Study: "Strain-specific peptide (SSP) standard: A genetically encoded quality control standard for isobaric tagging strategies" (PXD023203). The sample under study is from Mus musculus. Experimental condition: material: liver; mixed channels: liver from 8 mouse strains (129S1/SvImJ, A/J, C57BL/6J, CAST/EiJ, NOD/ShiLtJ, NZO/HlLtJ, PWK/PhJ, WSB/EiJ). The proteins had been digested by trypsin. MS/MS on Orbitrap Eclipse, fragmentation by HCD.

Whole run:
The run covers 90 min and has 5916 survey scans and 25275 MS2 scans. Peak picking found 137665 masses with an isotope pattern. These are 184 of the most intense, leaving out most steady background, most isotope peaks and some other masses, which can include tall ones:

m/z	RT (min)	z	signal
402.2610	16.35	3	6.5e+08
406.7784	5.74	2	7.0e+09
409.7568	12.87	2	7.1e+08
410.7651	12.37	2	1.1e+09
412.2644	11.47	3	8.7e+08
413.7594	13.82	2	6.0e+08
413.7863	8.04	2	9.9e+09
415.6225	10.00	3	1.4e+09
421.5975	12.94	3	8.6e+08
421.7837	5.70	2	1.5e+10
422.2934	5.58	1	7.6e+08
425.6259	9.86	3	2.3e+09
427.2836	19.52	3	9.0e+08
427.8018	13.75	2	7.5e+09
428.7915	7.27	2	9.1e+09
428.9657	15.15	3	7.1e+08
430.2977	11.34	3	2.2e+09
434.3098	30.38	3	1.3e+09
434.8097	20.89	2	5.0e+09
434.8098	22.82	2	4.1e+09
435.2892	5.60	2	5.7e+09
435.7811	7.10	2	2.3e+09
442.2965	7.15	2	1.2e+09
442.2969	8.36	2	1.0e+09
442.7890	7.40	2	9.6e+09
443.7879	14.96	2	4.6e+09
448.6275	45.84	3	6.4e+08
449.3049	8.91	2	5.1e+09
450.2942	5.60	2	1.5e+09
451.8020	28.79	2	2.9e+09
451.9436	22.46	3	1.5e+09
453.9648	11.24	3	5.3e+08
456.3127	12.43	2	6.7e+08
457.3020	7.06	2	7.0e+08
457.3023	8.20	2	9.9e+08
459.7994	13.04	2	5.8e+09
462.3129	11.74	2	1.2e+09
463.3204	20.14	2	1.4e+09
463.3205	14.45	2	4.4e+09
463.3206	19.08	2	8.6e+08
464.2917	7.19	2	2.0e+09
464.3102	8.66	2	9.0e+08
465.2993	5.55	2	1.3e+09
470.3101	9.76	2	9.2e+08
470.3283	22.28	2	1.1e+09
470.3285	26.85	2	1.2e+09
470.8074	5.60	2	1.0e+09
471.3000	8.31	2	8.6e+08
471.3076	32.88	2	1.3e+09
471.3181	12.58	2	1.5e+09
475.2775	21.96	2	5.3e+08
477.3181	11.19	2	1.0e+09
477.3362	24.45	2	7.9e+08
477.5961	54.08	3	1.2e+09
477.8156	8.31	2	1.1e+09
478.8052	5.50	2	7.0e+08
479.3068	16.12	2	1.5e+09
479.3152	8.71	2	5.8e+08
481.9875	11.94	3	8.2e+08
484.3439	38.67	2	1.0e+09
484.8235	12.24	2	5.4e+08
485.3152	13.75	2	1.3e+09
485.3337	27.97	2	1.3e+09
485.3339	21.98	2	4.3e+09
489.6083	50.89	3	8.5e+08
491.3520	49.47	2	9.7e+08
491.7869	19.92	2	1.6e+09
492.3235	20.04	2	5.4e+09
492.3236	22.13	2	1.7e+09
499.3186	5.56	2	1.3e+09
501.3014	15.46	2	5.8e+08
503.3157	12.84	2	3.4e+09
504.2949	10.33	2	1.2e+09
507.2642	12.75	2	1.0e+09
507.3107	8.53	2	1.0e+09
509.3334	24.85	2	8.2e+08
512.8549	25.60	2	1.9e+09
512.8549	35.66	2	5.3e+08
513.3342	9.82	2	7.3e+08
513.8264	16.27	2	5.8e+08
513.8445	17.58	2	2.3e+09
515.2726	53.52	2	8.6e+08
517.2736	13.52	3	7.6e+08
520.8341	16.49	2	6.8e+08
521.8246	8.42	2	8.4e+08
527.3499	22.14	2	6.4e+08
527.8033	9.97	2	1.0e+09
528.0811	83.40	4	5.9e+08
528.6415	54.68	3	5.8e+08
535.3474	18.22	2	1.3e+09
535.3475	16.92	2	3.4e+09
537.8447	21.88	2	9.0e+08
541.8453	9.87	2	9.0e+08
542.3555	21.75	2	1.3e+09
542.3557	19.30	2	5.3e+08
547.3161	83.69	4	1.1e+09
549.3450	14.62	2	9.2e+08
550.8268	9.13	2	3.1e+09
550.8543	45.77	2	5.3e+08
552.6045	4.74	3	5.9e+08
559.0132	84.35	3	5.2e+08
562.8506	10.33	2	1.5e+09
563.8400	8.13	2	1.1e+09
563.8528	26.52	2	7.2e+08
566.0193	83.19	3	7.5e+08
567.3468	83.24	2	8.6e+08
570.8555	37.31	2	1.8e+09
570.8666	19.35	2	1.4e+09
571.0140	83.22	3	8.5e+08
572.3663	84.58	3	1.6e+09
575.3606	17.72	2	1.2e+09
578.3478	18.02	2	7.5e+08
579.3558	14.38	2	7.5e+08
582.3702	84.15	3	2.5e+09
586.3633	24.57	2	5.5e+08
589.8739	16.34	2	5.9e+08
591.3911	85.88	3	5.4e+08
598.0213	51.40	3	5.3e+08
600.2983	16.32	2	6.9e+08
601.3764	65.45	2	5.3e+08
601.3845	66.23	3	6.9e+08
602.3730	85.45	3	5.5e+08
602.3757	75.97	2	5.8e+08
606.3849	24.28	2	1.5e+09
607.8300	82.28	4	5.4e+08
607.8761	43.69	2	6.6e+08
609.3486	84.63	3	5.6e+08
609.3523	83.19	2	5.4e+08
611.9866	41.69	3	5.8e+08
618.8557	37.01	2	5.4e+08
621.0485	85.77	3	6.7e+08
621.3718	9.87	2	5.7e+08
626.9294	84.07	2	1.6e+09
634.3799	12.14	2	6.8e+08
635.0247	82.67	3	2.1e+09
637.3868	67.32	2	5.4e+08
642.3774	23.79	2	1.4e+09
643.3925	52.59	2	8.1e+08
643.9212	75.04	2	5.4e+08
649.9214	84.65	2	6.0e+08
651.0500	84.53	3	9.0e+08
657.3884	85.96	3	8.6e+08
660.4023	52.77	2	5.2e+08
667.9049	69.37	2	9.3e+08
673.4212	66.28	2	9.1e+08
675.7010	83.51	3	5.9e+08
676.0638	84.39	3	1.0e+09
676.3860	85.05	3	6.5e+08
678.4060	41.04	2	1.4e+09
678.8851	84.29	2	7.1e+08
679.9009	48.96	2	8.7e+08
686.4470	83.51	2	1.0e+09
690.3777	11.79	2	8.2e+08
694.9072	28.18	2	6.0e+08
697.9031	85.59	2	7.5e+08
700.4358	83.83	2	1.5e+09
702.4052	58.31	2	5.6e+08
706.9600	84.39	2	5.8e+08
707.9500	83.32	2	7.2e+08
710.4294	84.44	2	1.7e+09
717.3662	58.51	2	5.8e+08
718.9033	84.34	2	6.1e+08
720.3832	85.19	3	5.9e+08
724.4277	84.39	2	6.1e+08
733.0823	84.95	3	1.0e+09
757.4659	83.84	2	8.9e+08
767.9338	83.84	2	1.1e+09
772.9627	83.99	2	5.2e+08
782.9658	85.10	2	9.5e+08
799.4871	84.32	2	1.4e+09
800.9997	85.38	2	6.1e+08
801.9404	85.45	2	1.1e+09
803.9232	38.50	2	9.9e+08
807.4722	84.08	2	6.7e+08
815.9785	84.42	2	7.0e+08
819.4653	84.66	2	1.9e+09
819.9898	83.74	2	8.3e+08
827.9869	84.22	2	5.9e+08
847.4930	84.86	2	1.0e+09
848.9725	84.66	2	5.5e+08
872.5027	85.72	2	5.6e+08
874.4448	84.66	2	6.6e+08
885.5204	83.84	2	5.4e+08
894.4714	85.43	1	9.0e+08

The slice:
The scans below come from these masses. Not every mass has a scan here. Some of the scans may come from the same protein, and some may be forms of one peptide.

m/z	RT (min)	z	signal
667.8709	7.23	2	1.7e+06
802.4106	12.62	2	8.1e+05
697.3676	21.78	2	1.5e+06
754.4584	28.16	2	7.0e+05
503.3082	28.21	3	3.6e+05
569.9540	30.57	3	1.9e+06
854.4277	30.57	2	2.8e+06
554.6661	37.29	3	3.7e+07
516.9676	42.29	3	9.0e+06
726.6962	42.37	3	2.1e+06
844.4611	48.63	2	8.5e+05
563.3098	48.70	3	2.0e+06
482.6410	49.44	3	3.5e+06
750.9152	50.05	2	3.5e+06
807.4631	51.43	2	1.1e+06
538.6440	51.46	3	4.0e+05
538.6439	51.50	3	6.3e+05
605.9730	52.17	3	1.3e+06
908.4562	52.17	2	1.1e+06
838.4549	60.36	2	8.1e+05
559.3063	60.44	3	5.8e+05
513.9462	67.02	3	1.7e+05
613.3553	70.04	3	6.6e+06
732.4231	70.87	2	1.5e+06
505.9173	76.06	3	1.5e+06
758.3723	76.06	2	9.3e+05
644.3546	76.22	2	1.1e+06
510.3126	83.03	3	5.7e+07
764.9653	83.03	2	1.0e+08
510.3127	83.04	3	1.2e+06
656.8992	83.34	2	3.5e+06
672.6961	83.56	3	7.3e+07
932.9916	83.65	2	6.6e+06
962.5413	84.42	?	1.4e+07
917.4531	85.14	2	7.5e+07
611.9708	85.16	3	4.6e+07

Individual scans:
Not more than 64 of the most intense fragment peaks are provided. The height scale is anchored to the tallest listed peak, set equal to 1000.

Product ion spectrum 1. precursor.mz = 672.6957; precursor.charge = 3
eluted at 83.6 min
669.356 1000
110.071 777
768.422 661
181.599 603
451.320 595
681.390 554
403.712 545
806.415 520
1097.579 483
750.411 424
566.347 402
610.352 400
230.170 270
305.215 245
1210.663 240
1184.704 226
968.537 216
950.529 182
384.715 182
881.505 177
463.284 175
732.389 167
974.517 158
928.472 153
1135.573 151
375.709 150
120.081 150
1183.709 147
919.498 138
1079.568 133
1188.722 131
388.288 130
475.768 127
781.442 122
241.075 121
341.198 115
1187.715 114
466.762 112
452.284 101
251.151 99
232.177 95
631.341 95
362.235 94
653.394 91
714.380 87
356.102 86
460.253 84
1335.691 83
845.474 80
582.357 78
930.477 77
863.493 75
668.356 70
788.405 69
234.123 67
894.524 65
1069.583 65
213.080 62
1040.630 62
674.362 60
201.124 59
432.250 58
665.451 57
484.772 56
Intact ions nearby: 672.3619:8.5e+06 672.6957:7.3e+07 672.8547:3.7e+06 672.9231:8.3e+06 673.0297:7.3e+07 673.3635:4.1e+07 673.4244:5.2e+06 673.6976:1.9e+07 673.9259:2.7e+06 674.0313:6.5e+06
Potential peptides:
1. [TMTpro]-GTFASLSELHCDK[TMTpro] 99%
Protein: Hemoglobin subunit beta-1 (Hbb-b1, P02088) (or a close relative)
Labelled peaks: 110.07 -> immonium H; 120.08 -> immonium F; 201.12 -> internal SL; 213.08 -> internal HC-CO; 241.08 -> internal HC; 251.15 -> internal LH; 305.22 -> cleaved tag; 356.10 -> internal HCD; 362.24 -> b1; 403.71 -> y4^2; 451.32 -> y1; 460.25 -> y5^2; 463.28 -> b2; 566.35 -> y2; 582.36 -> a3; 610.35 -> b3; 653.39 -> a4; 669.36 -> y3; 674.36 -> b10^2; 681.39 -> b4; 750.41 -> b5-H2O; 768.42 -> b5; 788.41 -> y4-H2O; 806.42 -> y4; 863.49 -> b6-H2O; 881.51 -> b6; 919.50 -> y5; 950.53 -> b7-H2O; 968.54 -> b7; 1069.58 -> a8; 1079.57 -> b8-H2O; 1097.58 -> b8; 1135.57 -> y7; 1210.66 -> b9; 1335.69 -> y9

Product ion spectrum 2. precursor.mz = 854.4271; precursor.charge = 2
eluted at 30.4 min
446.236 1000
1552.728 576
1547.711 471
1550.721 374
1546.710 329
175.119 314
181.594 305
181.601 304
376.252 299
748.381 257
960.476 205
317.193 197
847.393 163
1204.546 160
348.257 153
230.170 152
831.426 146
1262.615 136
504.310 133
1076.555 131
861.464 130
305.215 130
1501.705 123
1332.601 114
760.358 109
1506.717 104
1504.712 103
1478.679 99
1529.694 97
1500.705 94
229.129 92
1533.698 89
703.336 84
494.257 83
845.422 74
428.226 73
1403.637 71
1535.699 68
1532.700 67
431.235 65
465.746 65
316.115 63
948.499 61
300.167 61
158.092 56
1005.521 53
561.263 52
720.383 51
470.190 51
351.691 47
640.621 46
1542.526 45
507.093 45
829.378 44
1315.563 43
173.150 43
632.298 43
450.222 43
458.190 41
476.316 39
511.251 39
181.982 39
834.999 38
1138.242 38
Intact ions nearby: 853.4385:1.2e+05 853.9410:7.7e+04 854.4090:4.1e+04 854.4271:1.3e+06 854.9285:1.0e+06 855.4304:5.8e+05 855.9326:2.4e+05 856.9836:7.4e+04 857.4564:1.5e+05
Potential peptides:
1. [TMTpro]-AQS[Formyl]ELSGAADEAAR 90%
Protein: ATP synthase F(1) complex subunit delta, mitochondrial (Atp5f1d, Q9D3D9)
Labelled peaks: 158.09 -> y1-NH3; 175.12 -> y1; 229.13 -> y2-NH3; 300.17 -> y3-NH3; 305.22 -> cleaved tag; 316.12 -> internal ADE; 317.19 -> y3; 348.26 -> a1; 376.25 -> b1; 428.23 -> y4-H2O; 446.24 -> y4; 476.32 -> a2; 504.31 -> b2; 561.26 -> y5; 632.30 -> y6; 703.34 -> y7; 720.38 -> a4; 748.38 -> b4; 760.36 -> y8; 829.38 -> y9-H2O; 845.42 -> precursor-H2O^2; 847.39 -> y9; 861.46 -> b5; 948.50 -> b6; 960.48 -> y10; 1005.52 -> b7; 1076.56 -> b8; 1204.55 -> y12; 1262.62 -> b10; 1332.60 -> y13

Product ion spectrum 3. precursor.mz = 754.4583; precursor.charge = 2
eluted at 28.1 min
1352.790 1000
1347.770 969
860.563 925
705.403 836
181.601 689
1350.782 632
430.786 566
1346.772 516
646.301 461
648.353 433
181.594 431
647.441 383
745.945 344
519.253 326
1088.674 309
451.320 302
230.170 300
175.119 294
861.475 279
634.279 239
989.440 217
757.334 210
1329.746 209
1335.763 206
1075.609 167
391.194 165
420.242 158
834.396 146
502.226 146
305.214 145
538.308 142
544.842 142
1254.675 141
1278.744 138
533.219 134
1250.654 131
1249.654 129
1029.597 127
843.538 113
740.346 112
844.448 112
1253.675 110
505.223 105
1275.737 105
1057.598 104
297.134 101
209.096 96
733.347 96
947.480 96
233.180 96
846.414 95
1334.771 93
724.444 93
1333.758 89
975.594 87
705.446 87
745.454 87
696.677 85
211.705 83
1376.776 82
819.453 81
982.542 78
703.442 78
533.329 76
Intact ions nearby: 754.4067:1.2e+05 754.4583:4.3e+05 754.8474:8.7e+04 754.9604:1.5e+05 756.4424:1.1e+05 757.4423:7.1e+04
Potential peptides:
1. [TMTpro]-DIDGRPVK[TMTpro] 99%
Protein: Dehydrogenase/reductase SDR family member 1 (Dhrs1, Q99L04)
Labelled peaks: 305.21 -> cleaved tag; 420.24 -> b1; 430.79 -> y5^2; 451.32 -> y1; 533.33 -> b2; 544.84 -> y7^2; 647.44 -> y3; 648.35 -> b3; 745.45 -> precursor-H2O^2; 745.95 -> precursor-NH3^2; 843.54 -> y5-NH3; 844.45 -> b5-NH3; 860.56 -> y5; 861.48 -> b5; 975.59 -> y6; 1029.60 -> a7; 1057.60 -> b7; 1088.67 -> y7

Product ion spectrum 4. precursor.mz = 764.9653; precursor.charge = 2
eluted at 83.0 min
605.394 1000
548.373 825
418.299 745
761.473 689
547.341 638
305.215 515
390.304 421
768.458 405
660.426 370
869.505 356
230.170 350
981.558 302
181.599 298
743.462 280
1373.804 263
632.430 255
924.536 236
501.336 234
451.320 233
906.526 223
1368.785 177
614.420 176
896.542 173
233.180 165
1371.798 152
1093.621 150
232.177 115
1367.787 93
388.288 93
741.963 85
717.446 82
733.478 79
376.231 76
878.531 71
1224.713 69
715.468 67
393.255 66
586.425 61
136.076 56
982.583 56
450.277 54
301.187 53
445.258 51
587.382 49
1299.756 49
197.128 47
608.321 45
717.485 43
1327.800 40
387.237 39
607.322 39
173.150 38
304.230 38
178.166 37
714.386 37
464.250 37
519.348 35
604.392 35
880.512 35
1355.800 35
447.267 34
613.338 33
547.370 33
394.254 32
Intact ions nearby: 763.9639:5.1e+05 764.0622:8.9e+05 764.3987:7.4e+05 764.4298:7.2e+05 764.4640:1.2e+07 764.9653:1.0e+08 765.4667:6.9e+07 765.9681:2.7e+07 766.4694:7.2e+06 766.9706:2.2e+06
Potential peptides:
1. [TMTpro]-LT[Formyl]ITYGPK[TMTpro] 90%
Protein: Fatty acid-binding protein, liver (Fabp1, P12710)
Labelled peaks: 136.08 -> immonium Y; 305.22 -> cleaved tag; 390.30 -> a1; 418.30 -> b1; 451.32 -> y1; 519.35 -> a2; 547.34 -> b2; 548.37 -> y2; 587.38 -> y3-H2O; 605.39 -> y3; 632.43 -> a3; 660.43 -> b3; 733.48 -> a4; 743.46 -> b4-H2O; 761.47 -> b4; 768.46 -> y4; 869.51 -> y5; 896.54 -> a5; 906.53 -> b5-H2O; 924.54 -> b5; 981.56 -> b6; 982.58 -> y6; 1093.62 -> y7-H2O

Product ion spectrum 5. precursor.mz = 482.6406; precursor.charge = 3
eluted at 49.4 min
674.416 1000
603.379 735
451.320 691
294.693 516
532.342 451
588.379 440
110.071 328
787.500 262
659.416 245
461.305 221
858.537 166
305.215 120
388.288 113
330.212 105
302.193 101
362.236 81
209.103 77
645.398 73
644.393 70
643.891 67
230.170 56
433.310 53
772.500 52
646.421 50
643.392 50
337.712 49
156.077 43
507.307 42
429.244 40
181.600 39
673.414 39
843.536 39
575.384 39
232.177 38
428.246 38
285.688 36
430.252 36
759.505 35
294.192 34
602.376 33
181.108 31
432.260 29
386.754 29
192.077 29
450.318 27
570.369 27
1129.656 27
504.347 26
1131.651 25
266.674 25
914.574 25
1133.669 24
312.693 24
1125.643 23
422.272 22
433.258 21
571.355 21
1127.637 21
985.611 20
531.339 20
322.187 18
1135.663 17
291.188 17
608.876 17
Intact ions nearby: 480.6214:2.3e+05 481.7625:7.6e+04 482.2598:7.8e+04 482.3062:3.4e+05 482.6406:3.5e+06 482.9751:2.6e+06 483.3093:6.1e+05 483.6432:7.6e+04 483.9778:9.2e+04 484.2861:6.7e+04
Potential peptides:
1. [TMTpro]-GVAAALAHK[TMTpro] 99%
Protein: a variant or close relative of Hemoglobin subunit beta-1 (Hbb-b1, P02088)
Labelled peaks: 110.07 -> immonium H; 181.11 -> internal AH-CO; 209.10 -> internal AH; 294.69 -> y2^2; 305.22 -> cleaved tag; 322.19 -> internal LAH; 330.21 -> y3^2; 362.24 -> b1; 386.75 -> y4^2; 422.27 -> y5^2; 433.31 -> a2; 451.32 -> y1; 461.31 -> b2; 504.35 -> a3; 532.34 -> b3; 570.37 -> y2-H2O; 571.36 -> y2-NH3; 575.38 -> a4; 588.38 -> y2; 603.38 -> b4; 646.42 -> a5; 659.42 -> y3; 674.42 -> b5; 759.51 -> a6; 772.50 -> y4; 787.50 -> b6; 843.54 -> y5; 858.54 -> b7; 914.57 -> y6; 985.61 -> y7

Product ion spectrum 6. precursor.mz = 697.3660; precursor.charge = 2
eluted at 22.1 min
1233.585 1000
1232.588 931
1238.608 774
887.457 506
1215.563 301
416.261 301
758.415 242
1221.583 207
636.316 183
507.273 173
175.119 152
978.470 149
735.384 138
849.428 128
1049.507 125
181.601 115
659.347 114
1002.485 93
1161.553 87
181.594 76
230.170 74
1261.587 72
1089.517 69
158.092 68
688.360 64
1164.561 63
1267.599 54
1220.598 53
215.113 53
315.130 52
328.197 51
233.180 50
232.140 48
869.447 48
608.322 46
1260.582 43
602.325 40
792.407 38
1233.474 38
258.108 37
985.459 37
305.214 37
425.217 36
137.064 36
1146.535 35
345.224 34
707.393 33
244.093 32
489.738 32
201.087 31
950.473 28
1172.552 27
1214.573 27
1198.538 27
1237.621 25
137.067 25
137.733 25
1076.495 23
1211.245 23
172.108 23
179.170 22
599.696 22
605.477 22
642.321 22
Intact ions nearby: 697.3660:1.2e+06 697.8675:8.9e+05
Potential peptides:
1. [TMTpro]-SDEVGGEALGR 99%
Protein: Hemoglobin subunit beta-1 (Hbb-b1, P02088) (or a close relative)
Labelled peaks: 158.09 -> y1-NH3; 175.12 -> y1; 215.11 -> y2-NH3; 232.14 -> y2; 244.09 -> internal GGE; 258.11 -> internal GEA; 305.21 -> cleaved tag; 315.13 -> internal GGEA; 328.20 -> y3-NH3; 345.22 -> y3; 416.26 -> y4; 507.27 -> b2; 602.33 -> y6; 608.32 -> a3; 636.32 -> b3; 642.32 -> y7-NH3; 659.35 -> y7; 688.36 -> precursor-H2O^2; 707.39 -> a4; 735.38 -> b4; 758.42 -> y8; 792.41 -> b5; 849.43 -> b6; 869.45 -> y9-H2O; 887.46 -> y9; 950.47 -> a7; 978.47 -> b7; 985.46 -> y10-NH3; 1002.49 -> y10; 1049.51 -> b8

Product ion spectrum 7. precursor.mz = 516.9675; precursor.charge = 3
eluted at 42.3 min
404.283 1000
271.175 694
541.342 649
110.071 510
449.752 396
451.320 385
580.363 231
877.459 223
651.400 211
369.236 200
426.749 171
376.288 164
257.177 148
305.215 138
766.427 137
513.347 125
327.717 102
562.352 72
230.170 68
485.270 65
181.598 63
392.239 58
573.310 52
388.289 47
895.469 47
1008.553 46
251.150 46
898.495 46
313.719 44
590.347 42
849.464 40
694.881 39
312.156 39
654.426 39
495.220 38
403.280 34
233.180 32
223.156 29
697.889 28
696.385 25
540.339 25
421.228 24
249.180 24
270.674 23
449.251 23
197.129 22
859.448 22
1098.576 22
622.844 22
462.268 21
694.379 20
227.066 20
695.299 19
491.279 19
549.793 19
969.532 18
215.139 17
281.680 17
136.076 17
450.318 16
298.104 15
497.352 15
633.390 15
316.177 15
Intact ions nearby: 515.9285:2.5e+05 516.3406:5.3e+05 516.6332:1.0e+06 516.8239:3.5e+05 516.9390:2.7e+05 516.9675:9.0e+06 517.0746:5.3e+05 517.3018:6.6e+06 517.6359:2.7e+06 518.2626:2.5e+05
Potential peptides:
1. [TMTpro]-VHLT[Formyl]DAEK[TMTpro] 90%
Protein: Hemoglobin subunit beta-1 (Hbb-b1, P02088) (or a close relative)
Labelled peaks: 110.07 -> immonium H; 223.16 -> internal HL-CO; 251.15 -> internal HL; 271.18 -> b2^2; 281.68 -> y2-H2O^2; 305.22 -> cleaved tag; 327.72 -> b3^2; 376.29 -> a1; 392.24 -> b4^2; 404.28 -> b1; 449.75 -> b5^2; 451.32 -> y1; 485.27 -> b6^2; 495.22 -> internal HLT[Formyl]D; 513.35 -> a2; 541.34 -> b2; 549.79 -> b7^2; 562.35 -> y2-H2O; 573.31 -> y7^2; 580.36 -> y2; 633.39 -> y3-H2O; 651.40 -> y3; 654.43 -> b3; 766.43 -> y4; 877.46 -> y5-H2O; 895.47 -> y5; 898.50 -> b5; 969.53 -> b6; 1008.55 -> y6; 1098.58 -> b7

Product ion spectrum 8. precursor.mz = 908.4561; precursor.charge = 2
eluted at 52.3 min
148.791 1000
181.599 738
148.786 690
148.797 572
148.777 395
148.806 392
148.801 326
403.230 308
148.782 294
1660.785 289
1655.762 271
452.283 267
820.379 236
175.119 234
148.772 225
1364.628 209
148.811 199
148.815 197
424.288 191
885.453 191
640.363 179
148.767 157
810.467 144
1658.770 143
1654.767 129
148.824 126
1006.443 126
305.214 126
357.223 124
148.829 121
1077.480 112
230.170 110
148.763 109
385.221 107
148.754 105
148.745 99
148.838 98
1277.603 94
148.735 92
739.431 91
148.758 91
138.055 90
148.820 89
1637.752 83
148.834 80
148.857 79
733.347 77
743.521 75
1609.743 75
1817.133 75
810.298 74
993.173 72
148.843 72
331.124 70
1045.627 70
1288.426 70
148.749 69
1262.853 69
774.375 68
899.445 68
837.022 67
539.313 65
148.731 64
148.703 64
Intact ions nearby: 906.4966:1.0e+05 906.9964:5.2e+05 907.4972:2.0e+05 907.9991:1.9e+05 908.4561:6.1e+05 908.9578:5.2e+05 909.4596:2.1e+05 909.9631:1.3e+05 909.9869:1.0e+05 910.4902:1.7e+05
Potential peptides:
1. [TMTpro]-FSTVAGESGSADT[Formyl]VR 85%
Protein: a variant or close relative of Catalase (Cat, P24270)
Labelled peaks: 175.12 -> y1; 305.21 -> cleaved tag; 331.12 -> internal GESG; 385.22 -> y3-H2O; 403.23 -> y3; 424.29 -> a1; 452.28 -> b1; 539.31 -> b2; 640.36 -> b3; 733.35 -> y7; 739.43 -> b4; 810.47 -> b5; 820.38 -> y8; 899.45 -> precursor-H2O^2; 1006.44 -> y10; 1077.48 -> y11; 1277.60 -> y13; 1364.63 -> y14

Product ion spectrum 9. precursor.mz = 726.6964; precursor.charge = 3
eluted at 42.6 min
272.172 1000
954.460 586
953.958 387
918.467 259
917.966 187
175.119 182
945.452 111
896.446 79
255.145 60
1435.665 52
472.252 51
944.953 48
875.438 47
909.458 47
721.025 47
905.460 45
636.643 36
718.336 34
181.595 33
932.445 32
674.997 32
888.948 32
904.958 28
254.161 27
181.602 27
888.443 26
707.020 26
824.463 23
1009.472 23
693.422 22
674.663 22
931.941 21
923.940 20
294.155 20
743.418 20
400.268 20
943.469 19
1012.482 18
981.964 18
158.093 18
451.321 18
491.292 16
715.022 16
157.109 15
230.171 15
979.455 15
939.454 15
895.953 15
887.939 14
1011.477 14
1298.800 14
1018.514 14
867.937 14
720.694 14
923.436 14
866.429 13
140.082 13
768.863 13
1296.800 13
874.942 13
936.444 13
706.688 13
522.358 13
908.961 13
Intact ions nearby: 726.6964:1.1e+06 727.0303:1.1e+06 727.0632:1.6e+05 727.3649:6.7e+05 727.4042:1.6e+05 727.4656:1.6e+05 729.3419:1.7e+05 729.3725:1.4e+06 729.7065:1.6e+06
Potential peptides:
1. [TMTpro]-FSTVAGESGSADTVRDPR with a sodium ion in place of a proton (+21.982 Da); the site is not settled 40%
Protein: a variant or close relative of Catalase (Cat, P24270), if the peptide is right
Labelled peaks: 157.11 -> y1-H2O; 158.09 -> y1-NH3; 175.12 -> y1; 254.16 -> y2-H2O; 255.15 -> y2-NH3; 272.17 -> y2; 472.25 -> internal TVRD; 720.69 -> precursor-H2O^3; 721.03 -> precursor-NH3^3; 743.42 -> y6; 887.94 -> b15-NH3^2; 888.44 -> b15-NH3^2 isotope; 888.95 -> b15-NH3^2 2nd isotope; 896.45 -> b15^2; 944.95 -> b16-H2O^2; 945.45 -> b16-NH3^2; 953.96 -> b16^2; 954.46 -> b16^2 isotope; 1435.67 -> b12

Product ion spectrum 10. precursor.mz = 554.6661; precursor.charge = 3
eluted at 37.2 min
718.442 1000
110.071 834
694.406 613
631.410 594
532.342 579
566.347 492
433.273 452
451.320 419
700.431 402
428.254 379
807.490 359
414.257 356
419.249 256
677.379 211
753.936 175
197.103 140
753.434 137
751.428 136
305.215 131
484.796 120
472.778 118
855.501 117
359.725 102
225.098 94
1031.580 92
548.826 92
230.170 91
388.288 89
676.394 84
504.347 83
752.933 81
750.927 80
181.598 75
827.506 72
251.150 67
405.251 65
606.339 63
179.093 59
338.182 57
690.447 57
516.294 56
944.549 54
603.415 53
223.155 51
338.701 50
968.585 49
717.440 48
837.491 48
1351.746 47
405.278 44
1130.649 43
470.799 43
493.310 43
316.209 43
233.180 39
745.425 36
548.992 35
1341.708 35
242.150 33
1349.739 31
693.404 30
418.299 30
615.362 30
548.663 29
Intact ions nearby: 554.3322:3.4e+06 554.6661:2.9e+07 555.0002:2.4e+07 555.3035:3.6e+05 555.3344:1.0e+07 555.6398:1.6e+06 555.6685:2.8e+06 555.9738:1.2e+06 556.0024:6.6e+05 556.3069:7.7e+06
Potential peptides:
1. [TMTpro]-QVVSHLQDK[TMTpro] 99%
Protein: Retinol dehydrogenase 7 (Rdh7, O88451) (or a close relative)
Labelled peaks: 110.07 -> immonium H; 197.10 -> internal SH-CO; 223.16 -> internal HL-CO; 225.10 -> internal SH; 242.15 -> internal LQ; 251.15 -> internal HL; 305.22 -> cleaved tag; 338.18 -> internal SHL; 338.70 -> y3-H2O^2; 405.28 -> a1; 419.25 -> b5-H2O^2; 428.25 -> b5^2; 433.27 -> b1; 451.32 -> y1; 472.78 -> y5^2; 484.80 -> b6^2; 504.35 -> a2; 516.29 -> y6^2; 532.34 -> b2; 548.66 -> precursor-H2O^3; 548.83 -> b7^2; 548.99 -> precursor-NH3^3; 566.35 -> y2; 603.42 -> a3; 606.34 -> b8^2; 615.36 -> y8^2; 631.41 -> b3; 676.39 -> y3-H2O; 677.38 -> y3-NH3; 690.45 -> a4; 694.41 -> y3; 700.43 -> b4-H2O; 718.44 -> b4; 807.49 -> y4; 827.51 -> a5; 837.49 -> b5-H2O; 855.50 -> b5; 944.55 -> y5; 968.59 -> b6; 1031.58 -> y6; 1130.65 -> y7

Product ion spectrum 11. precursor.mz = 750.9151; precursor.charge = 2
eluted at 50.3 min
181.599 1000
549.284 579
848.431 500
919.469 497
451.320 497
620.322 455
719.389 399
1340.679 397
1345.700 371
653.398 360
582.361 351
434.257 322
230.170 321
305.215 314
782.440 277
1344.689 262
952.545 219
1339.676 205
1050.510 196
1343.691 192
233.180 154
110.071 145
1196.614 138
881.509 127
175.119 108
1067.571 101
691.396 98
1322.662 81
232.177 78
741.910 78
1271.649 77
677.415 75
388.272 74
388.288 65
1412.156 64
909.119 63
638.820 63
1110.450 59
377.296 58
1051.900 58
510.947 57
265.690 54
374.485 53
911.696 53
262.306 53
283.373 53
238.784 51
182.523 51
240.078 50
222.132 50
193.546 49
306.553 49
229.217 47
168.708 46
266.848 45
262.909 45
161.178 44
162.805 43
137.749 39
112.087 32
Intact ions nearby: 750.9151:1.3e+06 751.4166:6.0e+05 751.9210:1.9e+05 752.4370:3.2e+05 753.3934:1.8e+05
Potential peptides:
1. [TMTpro]-EDAVEAMK[TMTpro] 99%
Protein: APOBEC1 complementation factor (A1cf, Q5YD48)
Labelled peaks: 305.22 -> cleaved tag; 434.26 -> b1; 451.32 -> y1; 549.28 -> b2; 582.36 -> y2; 620.32 -> b3; 653.40 -> y3; 691.40 -> a4; 719.39 -> b4; 741.91 -> precursor-H2O^2; 782.44 -> y4; 848.43 -> b5; 881.51 -> y5; 919.47 -> b6; 952.55 -> y6; 1050.51 -> b7; 1067.57 -> y7

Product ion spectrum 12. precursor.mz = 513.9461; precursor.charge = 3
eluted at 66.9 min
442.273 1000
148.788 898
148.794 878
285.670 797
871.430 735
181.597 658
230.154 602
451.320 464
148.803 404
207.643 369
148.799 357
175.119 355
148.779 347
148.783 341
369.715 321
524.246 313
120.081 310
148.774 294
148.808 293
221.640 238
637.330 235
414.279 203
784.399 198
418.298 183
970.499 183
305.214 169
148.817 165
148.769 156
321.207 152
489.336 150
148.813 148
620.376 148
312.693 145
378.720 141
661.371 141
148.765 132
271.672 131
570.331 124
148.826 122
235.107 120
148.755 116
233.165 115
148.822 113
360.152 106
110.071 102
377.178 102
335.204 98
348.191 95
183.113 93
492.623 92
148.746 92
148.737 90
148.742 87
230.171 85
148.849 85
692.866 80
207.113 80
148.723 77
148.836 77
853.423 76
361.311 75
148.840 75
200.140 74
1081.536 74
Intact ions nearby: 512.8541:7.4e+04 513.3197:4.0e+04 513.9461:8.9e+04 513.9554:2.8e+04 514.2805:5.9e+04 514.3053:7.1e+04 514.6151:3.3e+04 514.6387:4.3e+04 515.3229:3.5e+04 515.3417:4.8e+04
Potential peptides:
1. [TMTpro]-HQVSFLFSDR 99%
Protein: Catalase (Cat, P24270)
Labelled peaks: 110.07 -> immonium H; 120.08 -> immonium F; 175.12 -> y1; 221.64 -> b1^2; 285.67 -> b2^2; 305.21 -> cleaved tag; 335.20 -> b3^2; 348.19 -> internal SFL; 360.15 -> y3-NH3; 369.72 -> b4-H2O^2; 377.18 -> y3; 378.72 -> b4^2; 414.28 -> a1; 442.27 -> b1; 524.25 -> y4; 570.33 -> b2; 637.33 -> y5; 784.40 -> y6; 853.42 -> y7-H2O; 871.43 -> y7; 970.50 -> y8; 1081.54 -> y9-NH3

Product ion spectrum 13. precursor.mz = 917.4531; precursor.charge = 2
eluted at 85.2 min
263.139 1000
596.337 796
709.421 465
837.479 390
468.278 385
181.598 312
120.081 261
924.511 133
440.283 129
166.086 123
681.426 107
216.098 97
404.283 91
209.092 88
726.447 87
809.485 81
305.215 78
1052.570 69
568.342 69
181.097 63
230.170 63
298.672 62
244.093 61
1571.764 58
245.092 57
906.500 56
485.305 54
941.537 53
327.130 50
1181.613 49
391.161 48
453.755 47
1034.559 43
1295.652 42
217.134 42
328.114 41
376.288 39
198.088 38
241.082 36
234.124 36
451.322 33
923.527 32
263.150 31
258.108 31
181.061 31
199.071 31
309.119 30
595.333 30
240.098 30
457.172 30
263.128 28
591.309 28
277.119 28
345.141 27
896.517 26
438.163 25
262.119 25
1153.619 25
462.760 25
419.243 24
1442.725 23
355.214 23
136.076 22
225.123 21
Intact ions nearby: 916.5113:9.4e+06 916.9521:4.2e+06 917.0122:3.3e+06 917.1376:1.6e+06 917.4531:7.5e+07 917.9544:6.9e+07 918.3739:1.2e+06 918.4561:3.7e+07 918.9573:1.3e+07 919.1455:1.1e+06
Potential peptides:
1. [TMTpro]-YQLQSQENFEPF 99%
Protein: Fatty acid-binding protein, liver (Fabp1, P12710)
Labelled peaks: 120.08 -> immonium F; 136.08 -> immonium Y; 166.09 -> y1; 198.09 -> internal QS-H2O; 216.10 -> internal QS; 234.12 -> internal NF-CO; 240.10 -> internal QE-H2O; 244.09 -> internal EN; 258.11 -> internal QE; 262.12 -> internal NF; 263.14 -> y2; 277.12 -> internal FE; 305.22 -> cleaved tag; 327.13 -> internal SQE-H2O; 345.14 -> internal SQE; 391.16 -> internal ENF; 440.28 -> a1; 468.28 -> b1; 568.34 -> a2; 596.34 -> b2; 681.43 -> a3; 709.42 -> b3; 809.49 -> a4; 837.48 -> b4; 896.52 -> a5; 906.50 -> b5-H2O; 924.51 -> b5; 1034.56 -> b6-H2O; 1052.57 -> b6; 1153.62 -> a7; 1181.61 -> b7; 1295.65 -> b8; 1442.73 -> b9; 1571.76 -> b10

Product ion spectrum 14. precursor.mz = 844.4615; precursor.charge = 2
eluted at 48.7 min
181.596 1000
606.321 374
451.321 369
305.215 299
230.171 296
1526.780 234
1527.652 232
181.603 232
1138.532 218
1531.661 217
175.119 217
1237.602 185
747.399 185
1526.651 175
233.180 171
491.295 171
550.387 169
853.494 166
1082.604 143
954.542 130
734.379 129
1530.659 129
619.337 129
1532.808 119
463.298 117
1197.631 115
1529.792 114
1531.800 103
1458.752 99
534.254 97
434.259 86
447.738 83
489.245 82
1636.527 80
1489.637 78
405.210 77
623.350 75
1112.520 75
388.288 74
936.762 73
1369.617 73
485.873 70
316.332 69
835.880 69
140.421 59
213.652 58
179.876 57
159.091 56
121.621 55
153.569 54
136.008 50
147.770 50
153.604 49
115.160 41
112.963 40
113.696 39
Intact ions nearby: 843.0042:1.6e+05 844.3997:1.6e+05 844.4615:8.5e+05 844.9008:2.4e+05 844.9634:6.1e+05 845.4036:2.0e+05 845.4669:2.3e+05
Potential peptides:
1. [TMTpro]-WDQTSSEVK[TMTpro] 99%
Protein: Retinol dehydrogenase 7 (Rdh7, O88451)
Labelled peaks: 159.09 -> immonium W; 305.22 -> cleaved tag; 451.32 -> y1; 463.30 -> a1; 491.30 -> b1; 550.39 -> y2; 606.32 -> b2; 734.38 -> b3; 853.49 -> y5; 954.54 -> y6; 1082.60 -> y7; 1138.53 -> b7; 1197.63 -> y8; 1237.60 -> b8

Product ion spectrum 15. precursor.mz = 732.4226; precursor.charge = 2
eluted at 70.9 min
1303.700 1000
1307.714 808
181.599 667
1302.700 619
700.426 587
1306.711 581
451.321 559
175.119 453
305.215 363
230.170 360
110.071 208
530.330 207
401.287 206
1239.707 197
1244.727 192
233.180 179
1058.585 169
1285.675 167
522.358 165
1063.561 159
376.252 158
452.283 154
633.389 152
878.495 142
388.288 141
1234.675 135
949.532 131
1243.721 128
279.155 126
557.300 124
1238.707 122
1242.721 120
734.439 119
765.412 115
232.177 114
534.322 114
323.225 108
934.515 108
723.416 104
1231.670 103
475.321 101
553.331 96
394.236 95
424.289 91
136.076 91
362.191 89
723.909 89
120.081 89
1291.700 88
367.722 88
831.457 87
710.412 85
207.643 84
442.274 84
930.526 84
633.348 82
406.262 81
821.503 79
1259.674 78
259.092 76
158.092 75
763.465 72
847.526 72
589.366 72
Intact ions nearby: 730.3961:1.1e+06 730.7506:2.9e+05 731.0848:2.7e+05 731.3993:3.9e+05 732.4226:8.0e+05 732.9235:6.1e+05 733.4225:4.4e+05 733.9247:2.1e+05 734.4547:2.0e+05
Potential peptides:
1. [TMTpro]-TQVTAEELLR 99%
Protein: Epiplakin (Eppk1, Q8R0W0)
Labelled peaks: 158.09 -> y1-NH3; 175.12 -> y1; 305.22 -> cleaved tag; 401.29 -> y3; 406.26 -> b1; 530.33 -> y4; 534.32 -> b2; 633.39 -> b3; 723.42 -> precursor-H2O^2; 723.91 -> precursor-NH3^2; 734.44 -> b4; 831.46 -> y7; 930.53 -> y8; 934.52 -> b6; 1058.59 -> y9; 1063.56 -> b7

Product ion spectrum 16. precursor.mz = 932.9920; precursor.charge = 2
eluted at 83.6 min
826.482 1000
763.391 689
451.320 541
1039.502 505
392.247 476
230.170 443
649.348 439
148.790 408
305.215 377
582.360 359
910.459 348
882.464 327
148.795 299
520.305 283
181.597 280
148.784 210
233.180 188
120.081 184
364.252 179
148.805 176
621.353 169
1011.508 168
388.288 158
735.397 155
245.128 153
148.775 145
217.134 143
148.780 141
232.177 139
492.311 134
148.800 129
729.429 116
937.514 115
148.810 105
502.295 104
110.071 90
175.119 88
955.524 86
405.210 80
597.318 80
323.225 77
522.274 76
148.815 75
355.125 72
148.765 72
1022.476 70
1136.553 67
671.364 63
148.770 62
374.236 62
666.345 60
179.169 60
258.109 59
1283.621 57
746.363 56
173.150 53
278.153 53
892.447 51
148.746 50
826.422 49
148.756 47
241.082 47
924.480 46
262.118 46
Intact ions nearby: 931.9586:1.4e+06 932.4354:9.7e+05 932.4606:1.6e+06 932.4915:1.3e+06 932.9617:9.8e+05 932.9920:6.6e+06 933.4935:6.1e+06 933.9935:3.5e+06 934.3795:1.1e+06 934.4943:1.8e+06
Potential peptides:
1. [TMTpro]-SQENFEPFMK[TMTpro] 99%
Protein: Fatty acid-binding protein, liver (Fabp1, P12710)
Labelled peaks: 120.08 -> immonium F; 217.13 -> internal PF-CO; 245.13 -> internal PF; 258.11 -> internal QE; 262.12 -> internal NF; 305.22 -> cleaved tag; 364.25 -> a1; 392.25 -> b1; 451.32 -> y1; 492.31 -> a2; 502.30 -> b2-H2O; 520.31 -> b2; 582.36 -> y2; 621.35 -> a3; 649.35 -> b3; 729.43 -> y3; 735.40 -> a4; 746.36 -> b4-NH3; 763.39 -> b4; 826.48 -> y4; 882.46 -> a5; 892.45 -> b5-H2O; 910.46 -> b5; 924.48 -> precursor-NH3^2; 937.51 -> y5-H2O; 955.52 -> y5; 1011.51 -> a6; 1022.48 -> b6-NH3; 1039.50 -> b6; 1136.55 -> b7; 1283.62 -> b8

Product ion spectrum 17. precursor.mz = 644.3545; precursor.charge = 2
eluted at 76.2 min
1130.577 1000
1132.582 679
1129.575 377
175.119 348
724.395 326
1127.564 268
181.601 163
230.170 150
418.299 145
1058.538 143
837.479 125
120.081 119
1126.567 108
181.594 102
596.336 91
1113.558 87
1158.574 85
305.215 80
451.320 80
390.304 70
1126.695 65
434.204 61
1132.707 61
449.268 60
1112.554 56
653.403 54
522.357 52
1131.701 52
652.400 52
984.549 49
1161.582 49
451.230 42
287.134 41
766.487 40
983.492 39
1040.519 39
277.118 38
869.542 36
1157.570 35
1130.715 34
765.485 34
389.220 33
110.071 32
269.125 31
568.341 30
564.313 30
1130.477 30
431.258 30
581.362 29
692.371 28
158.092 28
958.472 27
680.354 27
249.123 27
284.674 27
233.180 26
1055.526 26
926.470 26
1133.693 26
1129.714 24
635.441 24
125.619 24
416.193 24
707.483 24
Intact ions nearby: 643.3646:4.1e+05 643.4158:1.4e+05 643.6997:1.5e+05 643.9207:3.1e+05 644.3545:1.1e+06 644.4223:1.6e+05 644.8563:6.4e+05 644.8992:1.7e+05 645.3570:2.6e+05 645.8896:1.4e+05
Potential peptides:
1. [TMTpro]-GSFQIFER 99%
Protein: Cytochrome P450 2C55 (Cyp2c55, Q9D816)
Labelled peaks: 120.08 -> immonium F; 158.09 -> y1-NH3; 175.12 -> y1; 287.13 -> y2-NH3; 305.22 -> cleaved tag; 389.22 -> internal FQI; 431.26 -> b2-H2O; 434.20 -> y3-NH3; 449.27 -> b2; 451.23 -> y3; 564.31 -> y4; 568.34 -> a3; 596.34 -> b3; 692.37 -> y5; 724.40 -> b4; 837.48 -> b5; 926.47 -> y7; 984.55 -> b6

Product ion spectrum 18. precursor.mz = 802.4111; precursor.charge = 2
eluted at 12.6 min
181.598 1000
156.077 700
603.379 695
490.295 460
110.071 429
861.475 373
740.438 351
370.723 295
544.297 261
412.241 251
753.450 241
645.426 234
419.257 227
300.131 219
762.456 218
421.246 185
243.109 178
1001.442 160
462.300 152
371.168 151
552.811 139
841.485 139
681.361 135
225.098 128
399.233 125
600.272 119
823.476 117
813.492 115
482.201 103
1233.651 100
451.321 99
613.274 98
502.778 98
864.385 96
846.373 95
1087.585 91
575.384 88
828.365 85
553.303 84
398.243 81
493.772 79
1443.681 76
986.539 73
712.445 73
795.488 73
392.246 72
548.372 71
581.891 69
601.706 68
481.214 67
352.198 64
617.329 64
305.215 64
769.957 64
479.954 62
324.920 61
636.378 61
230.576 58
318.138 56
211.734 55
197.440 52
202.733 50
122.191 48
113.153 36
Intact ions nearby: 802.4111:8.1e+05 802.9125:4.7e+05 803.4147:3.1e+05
Potential peptides:
1. [TMTpro]-NAIHTYTQAGSH 99%
Protein: Catalase (Cat, P24270)
Labelled peaks: 110.07 -> immonium H; 156.08 -> y1; 225.10 -> y2-H2O; 243.11 -> y2; 300.13 -> y3; 305.22 -> cleaved tag; 352.20 -> internal IHT; 371.17 -> y4; 419.26 -> b1; 462.30 -> a2; 481.21 -> y5-H2O; 482.20 -> y5-NH3; 490.30 -> b2; 493.77 -> b6-H2O^2; 502.78 -> b6^2; 544.30 -> b7-H2O^2; 553.30 -> b7^2; 575.38 -> a3; 600.27 -> y6; 603.38 -> b3; 617.33 -> b8^2; 681.36 -> b10^2; 712.45 -> a4; 740.44 -> b4; 813.49 -> a5; 823.48 -> b5-H2O; 841.49 -> b5; 846.37 -> y8-H2O; 864.39 -> y8; 986.54 -> b6-H2O; 1001.44 -> y9; 1087.59 -> b7-H2O; 1233.65 -> b8

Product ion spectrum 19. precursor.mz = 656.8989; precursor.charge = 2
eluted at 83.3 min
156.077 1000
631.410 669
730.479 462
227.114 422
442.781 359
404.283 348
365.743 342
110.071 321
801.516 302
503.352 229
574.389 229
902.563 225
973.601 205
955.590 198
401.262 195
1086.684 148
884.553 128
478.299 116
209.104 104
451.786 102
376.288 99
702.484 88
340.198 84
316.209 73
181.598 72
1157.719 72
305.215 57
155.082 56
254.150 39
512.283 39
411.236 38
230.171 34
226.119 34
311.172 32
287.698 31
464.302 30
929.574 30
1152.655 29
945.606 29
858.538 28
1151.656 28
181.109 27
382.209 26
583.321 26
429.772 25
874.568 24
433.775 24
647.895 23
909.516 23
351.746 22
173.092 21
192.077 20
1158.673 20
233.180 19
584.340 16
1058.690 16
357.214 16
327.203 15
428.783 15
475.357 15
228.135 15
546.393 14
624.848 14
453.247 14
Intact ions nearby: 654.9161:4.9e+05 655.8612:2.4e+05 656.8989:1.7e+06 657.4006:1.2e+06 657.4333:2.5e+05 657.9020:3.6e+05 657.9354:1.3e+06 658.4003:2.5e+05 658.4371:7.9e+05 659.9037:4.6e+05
Potential peptides:
1. [TMTpro]-VVAGVATALAH 99%
Protein: Hemoglobin subunit beta-1 (Hbb-b1, P02088) (or a close relative)
Labelled peaks: 110.07 -> immonium H; 155.08 -> internal AT-H2O; 156.08 -> y1; 173.09 -> internal AT; 209.10 -> y2-H2O; 227.11 -> y2; 228.14 -> internal VAG; 305.22 -> cleaved tag; 327.20 -> internal VAGV; 340.20 -> y3; 357.21 -> internal ATAL; 376.29 -> a1; 404.28 -> b1; 411.24 -> y4; 475.36 -> a2; 503.35 -> b2; 512.28 -> y5; 546.39 -> a3; 574.39 -> b3; 583.32 -> y6; 631.41 -> b4; 647.90 -> precursor-H2O^2; 702.48 -> a5; 730.48 -> b5; 801.52 -> b6; 874.57 -> a7; 884.55 -> b7-H2O; 902.56 -> b7; 909.52 -> y10; 945.61 -> a8; 955.59 -> b8-H2O; 973.60 -> b8; 1058.69 -> a9; 1086.68 -> b9; 1157.72 -> b10

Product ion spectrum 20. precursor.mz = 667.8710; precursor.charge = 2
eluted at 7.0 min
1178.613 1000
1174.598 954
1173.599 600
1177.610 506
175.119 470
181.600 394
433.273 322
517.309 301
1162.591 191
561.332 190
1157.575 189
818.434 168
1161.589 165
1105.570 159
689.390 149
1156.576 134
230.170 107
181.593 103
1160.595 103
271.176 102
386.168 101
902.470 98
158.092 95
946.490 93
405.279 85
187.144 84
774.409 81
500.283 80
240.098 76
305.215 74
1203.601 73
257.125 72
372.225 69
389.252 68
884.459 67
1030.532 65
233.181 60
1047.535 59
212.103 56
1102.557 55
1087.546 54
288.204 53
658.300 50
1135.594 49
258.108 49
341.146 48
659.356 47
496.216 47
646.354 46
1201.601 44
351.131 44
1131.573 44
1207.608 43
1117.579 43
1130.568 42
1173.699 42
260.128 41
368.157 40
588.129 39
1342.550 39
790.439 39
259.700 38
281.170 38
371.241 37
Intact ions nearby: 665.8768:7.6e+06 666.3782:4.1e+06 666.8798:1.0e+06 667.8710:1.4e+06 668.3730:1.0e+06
Potential peptides:
1. [TMTpro]-QQQEQTLR 99%
Protein: Epiplakin (Eppk1, Q8R0W0)
Labelled peaks: 158.09 -> y1-NH3; 175.12 -> y1; 271.18 -> y2-NH3; 288.20 -> y2; 305.22 -> cleaved tag; 368.16 -> internal QQE-H2O; 371.24 -> y3-H2O; 372.23 -> y3-NH3; 386.17 -> internal QQE; 389.25 -> y3; 405.28 -> a1; 433.27 -> b1; 500.28 -> y4-NH3; 517.31 -> y4; 561.33 -> b2; 646.35 -> y5; 659.36 -> precursor-NH3^2; 689.39 -> b3; 774.41 -> y6; 790.44 -> a4; 818.43 -> b4; 884.46 -> y7-H2O; 902.47 -> y7; 946.49 -> b5; 1047.54 -> b6

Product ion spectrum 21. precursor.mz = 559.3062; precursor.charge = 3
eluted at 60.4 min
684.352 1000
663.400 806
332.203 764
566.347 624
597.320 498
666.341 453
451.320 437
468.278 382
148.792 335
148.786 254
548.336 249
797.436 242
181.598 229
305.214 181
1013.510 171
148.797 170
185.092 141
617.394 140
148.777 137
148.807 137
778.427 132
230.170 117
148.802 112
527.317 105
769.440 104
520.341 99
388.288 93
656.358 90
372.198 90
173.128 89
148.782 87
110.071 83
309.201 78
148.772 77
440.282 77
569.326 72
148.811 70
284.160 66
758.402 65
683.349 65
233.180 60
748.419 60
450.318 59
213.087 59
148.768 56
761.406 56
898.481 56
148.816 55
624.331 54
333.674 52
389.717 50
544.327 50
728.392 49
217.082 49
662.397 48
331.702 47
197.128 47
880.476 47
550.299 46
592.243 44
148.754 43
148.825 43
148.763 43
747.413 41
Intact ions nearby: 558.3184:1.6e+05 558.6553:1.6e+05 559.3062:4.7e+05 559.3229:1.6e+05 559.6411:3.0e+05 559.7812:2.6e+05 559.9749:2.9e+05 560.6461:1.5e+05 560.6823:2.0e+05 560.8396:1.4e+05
Potential peptides:
1. [TMTpro]-YESLTDPS[Formyl]K[TMTpro] 90%
Protein: Heat shock protein HSP 90-beta (Hsp90ab1, P11499) (or a close relative)
Labelled peaks: 185.09 -> internal DP-CO; 213.09 -> internal DP; 217.08 -> internal ES; 305.21 -> cleaved tag; 332.20 -> y3^2; 389.72 -> y4^2; 440.28 -> a1; 451.32 -> y1; 468.28 -> b1; 548.34 -> y2-H2O; 566.35 -> y2; 569.33 -> a2; 597.32 -> b2; 656.36 -> a3; 663.40 -> y3; 666.34 -> b3-H2O; 684.35 -> b3; 761.41 -> y4-NH3; 769.44 -> a4; 778.43 -> y4; 797.44 -> b4; 880.48 -> b5-H2O; 898.48 -> b5; 1013.51 -> b6

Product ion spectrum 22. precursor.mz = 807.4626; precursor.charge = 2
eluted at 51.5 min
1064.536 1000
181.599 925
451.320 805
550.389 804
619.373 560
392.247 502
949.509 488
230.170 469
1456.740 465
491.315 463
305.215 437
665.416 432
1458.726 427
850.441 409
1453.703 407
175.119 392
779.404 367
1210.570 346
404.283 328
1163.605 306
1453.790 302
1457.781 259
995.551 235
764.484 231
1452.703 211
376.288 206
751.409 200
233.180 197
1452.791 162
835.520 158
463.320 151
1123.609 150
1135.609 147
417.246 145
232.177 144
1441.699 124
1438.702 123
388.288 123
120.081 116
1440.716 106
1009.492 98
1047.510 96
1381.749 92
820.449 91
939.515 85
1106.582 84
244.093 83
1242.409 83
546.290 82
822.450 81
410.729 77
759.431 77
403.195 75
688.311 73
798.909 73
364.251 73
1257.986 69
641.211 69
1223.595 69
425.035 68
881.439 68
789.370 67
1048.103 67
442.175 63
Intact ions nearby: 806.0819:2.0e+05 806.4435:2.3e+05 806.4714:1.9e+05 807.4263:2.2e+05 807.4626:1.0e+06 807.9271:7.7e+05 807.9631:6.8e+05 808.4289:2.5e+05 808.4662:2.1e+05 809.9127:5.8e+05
Potential peptides:
1. [TMTpro]-SVQC[Carbamidomethyl]AVDVK[TMTpro] 99%
Protein: Catalase (Cat, P24270)
Labelled peaks: 305.22 -> cleaved tag; 364.25 -> a1; 392.25 -> b1; 451.32 -> y1; 463.32 -> a2; 491.32 -> b2; 550.39 -> y2; 619.37 -> b3; 665.42 -> y3; 751.41 -> a4; 764.48 -> y4; 779.40 -> b4; 822.45 -> a5; 835.52 -> y5; 850.44 -> b5; 949.51 -> b6; 995.55 -> y6; 1047.51 -> b7-NH3; 1064.54 -> b7; 1106.58 -> y7-NH3; 1123.61 -> y7; 1135.61 -> a8; 1163.61 -> b8

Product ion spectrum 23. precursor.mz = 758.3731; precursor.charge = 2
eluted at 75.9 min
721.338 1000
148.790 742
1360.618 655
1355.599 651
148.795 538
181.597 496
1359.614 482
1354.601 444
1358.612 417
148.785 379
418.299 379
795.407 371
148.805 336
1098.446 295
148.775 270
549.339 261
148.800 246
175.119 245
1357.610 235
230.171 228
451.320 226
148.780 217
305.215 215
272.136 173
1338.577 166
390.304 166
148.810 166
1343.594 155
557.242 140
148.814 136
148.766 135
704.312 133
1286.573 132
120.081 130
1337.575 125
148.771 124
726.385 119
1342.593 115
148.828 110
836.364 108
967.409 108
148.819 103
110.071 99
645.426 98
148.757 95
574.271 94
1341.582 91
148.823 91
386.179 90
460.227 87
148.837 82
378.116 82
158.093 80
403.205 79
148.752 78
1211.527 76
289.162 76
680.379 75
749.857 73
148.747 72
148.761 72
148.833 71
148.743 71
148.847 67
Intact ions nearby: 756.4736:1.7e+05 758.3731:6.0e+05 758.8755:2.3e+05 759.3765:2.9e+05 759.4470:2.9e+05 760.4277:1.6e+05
Potential peptides:
1. [TMTpro]-LMMDFNGNNR 99%
Protein: APOBEC1 complementation factor (A1cf, Q5YD48)
Labelled peaks: 120.08 -> immonium F; 158.09 -> y1-NH3; 175.12 -> y1; 272.14 -> y2-NH3; 289.16 -> y2; 305.22 -> cleaved tag; 378.12 -> internal MMD; 386.18 -> y3-NH3; 390.30 -> a1; 403.21 -> y3; 418.30 -> b1; 460.23 -> y4; 549.34 -> b2; 557.24 -> y5-NH3; 574.27 -> y5; 680.38 -> b3; 704.31 -> y6-NH3; 721.34 -> y6; 749.86 -> precursor-NH3^2; 795.41 -> b4; 836.36 -> y7; 967.41 -> y8; 1098.45 -> y9

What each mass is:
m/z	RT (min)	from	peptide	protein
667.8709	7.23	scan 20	[TMTpro]-QQQEQTLR	Eppk1
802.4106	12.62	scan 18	[TMTpro]-NAIHTYTQAGSH	Cat
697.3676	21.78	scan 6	[TMTpro]-SDEVGGEALGR	Hbb-b1 (or a close relative)
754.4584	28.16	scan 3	[TMTpro]-DIDGRPVK[TMTpro]	Dhrs1
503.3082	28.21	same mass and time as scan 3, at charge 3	[TMTpro]-DIDGRPVK[TMTpro]	Dhrs1
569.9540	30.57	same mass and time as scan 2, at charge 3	[TMTpro]-AQS[Formyl]ELSGAADEAAR	Atp5f1d
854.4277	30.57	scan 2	[TMTpro]-AQS[Formyl]ELSGAADEAAR	Atp5f1d
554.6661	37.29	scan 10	[TMTpro]-QVVSHLQDK[TMTpro]	Rdh7 (or a close relative)
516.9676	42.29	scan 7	[TMTpro]-VHLT[Formyl]DAEK[TMTpro]	Hbb-b1 (or a close relative)
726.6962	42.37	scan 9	[TMTpro]-FSTVAGESGSADTVRDPR + a sodium ion in place of a proton (+21.982 Da) (site open) (only a guess)	a variant or close relative of Cat, if the peptide is right
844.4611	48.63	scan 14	[TMTpro]-WDQTSSEVK[TMTpro]	Rdh7
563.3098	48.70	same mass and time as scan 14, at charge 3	[TMTpro]-WDQTSSEVK[TMTpro]	Rdh7
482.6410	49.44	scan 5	[TMTpro]-GVAAALAHK[TMTpro]	a variant or close relative of Hbb-b1
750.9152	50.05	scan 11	[TMTpro]-EDAVEAMK[TMTpro]	A1cf
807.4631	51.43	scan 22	[TMTpro]-SVQC[Carbamidomethyl]AVDVK[TMTpro]	Cat
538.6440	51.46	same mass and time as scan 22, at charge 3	[TMTpro]-SVQC[Carbamidomethyl]AVDVK[TMTpro]	Cat
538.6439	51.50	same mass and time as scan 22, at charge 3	[TMTpro]-SVQC[Carbamidomethyl]AVDVK[TMTpro]	Cat
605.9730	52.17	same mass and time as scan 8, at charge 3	[TMTpro]-FSTVAGESGSADT[Formyl]VR	a variant or close relative of Cat
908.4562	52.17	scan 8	[TMTpro]-FSTVAGESGSADT[Formyl]VR	a variant or close relative of Cat
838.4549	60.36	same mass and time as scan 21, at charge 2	[TMTpro]-YESLTDPS[Formyl]K[TMTpro]	Hsp90ab1 (or a close relative)
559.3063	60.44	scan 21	[TMTpro]-YESLTDPS[Formyl]K[TMTpro]	Hsp90ab1 (or a close relative)
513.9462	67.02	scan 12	[TMTpro]-HQVSFLFSDR	Cat
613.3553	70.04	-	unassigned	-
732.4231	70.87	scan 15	[TMTpro]-TQVTAEELLR	Eppk1
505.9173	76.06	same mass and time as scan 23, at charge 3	[TMTpro]-LMMDFNGNNR	A1cf
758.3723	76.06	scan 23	[TMTpro]-LMMDFNGNNR	A1cf
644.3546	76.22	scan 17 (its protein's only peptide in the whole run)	[TMTpro]-GSFQIFER	Cyp2c55 (rests on one peptide)
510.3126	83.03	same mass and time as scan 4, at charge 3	[TMTpro]-LT[Formyl]ITYGPK[TMTpro]	Fabp1
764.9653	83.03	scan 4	[TMTpro]-LT[Formyl]ITYGPK[TMTpro]	Fabp1
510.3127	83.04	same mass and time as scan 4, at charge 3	[TMTpro]-LT[Formyl]ITYGPK[TMTpro]	Fabp1
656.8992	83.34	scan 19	[TMTpro]-VVAGVATALAH	Hbb-b1 (or a close relative)
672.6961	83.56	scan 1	[TMTpro]-GTFASLSELHCDK[TMTpro]	Hbb-b1 (or a close relative)
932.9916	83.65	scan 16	[TMTpro]-SQENFEPFMK[TMTpro]	Fabp1
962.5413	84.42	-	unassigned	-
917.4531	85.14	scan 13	[TMTpro]-YQLQSQENFEPF	Fabp1
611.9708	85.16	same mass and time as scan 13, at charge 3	[TMTpro]-YQLQSQENFEPF	Fabp1

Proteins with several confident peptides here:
- Scans 1, 5, 6, 7 and 19: 5 peptides of Hemoglobin subunit beta-1 (Hbb-b1, P02088) or of its close relatives.
- Scans 4, 13 and 16: 3 peptides of Fatty acid-binding protein, liver (Fabp1, P12710). These scans cover residues 7-20 and 50-57 of its 127 residues.
- Scans 8, 12, 18 and 22: 4 peptides of Catalase (Cat, P24270) or of its close relatives. Scan 9 may belong here too.
- Scans 10 and 14: 2 peptides of Retinol dehydrogenase 7 (Rdh7, O88451). These scans cover residues 22-30 and 226-234 of its 316 residues. 1 of the peptides could also come from a close relative.
- Scans 11 and 23: 2 peptides of APOBEC1 complementation factor (A1cf, Q5YD48). These scans cover residues 87-96 and 277-284 of its 595 residues.
- Scans 15 and 20: 2 peptides of Epiplakin (Eppk1, Q8R0W0). These scans cover residues 2187-2196 and 2621-2628 of its 6548 residues.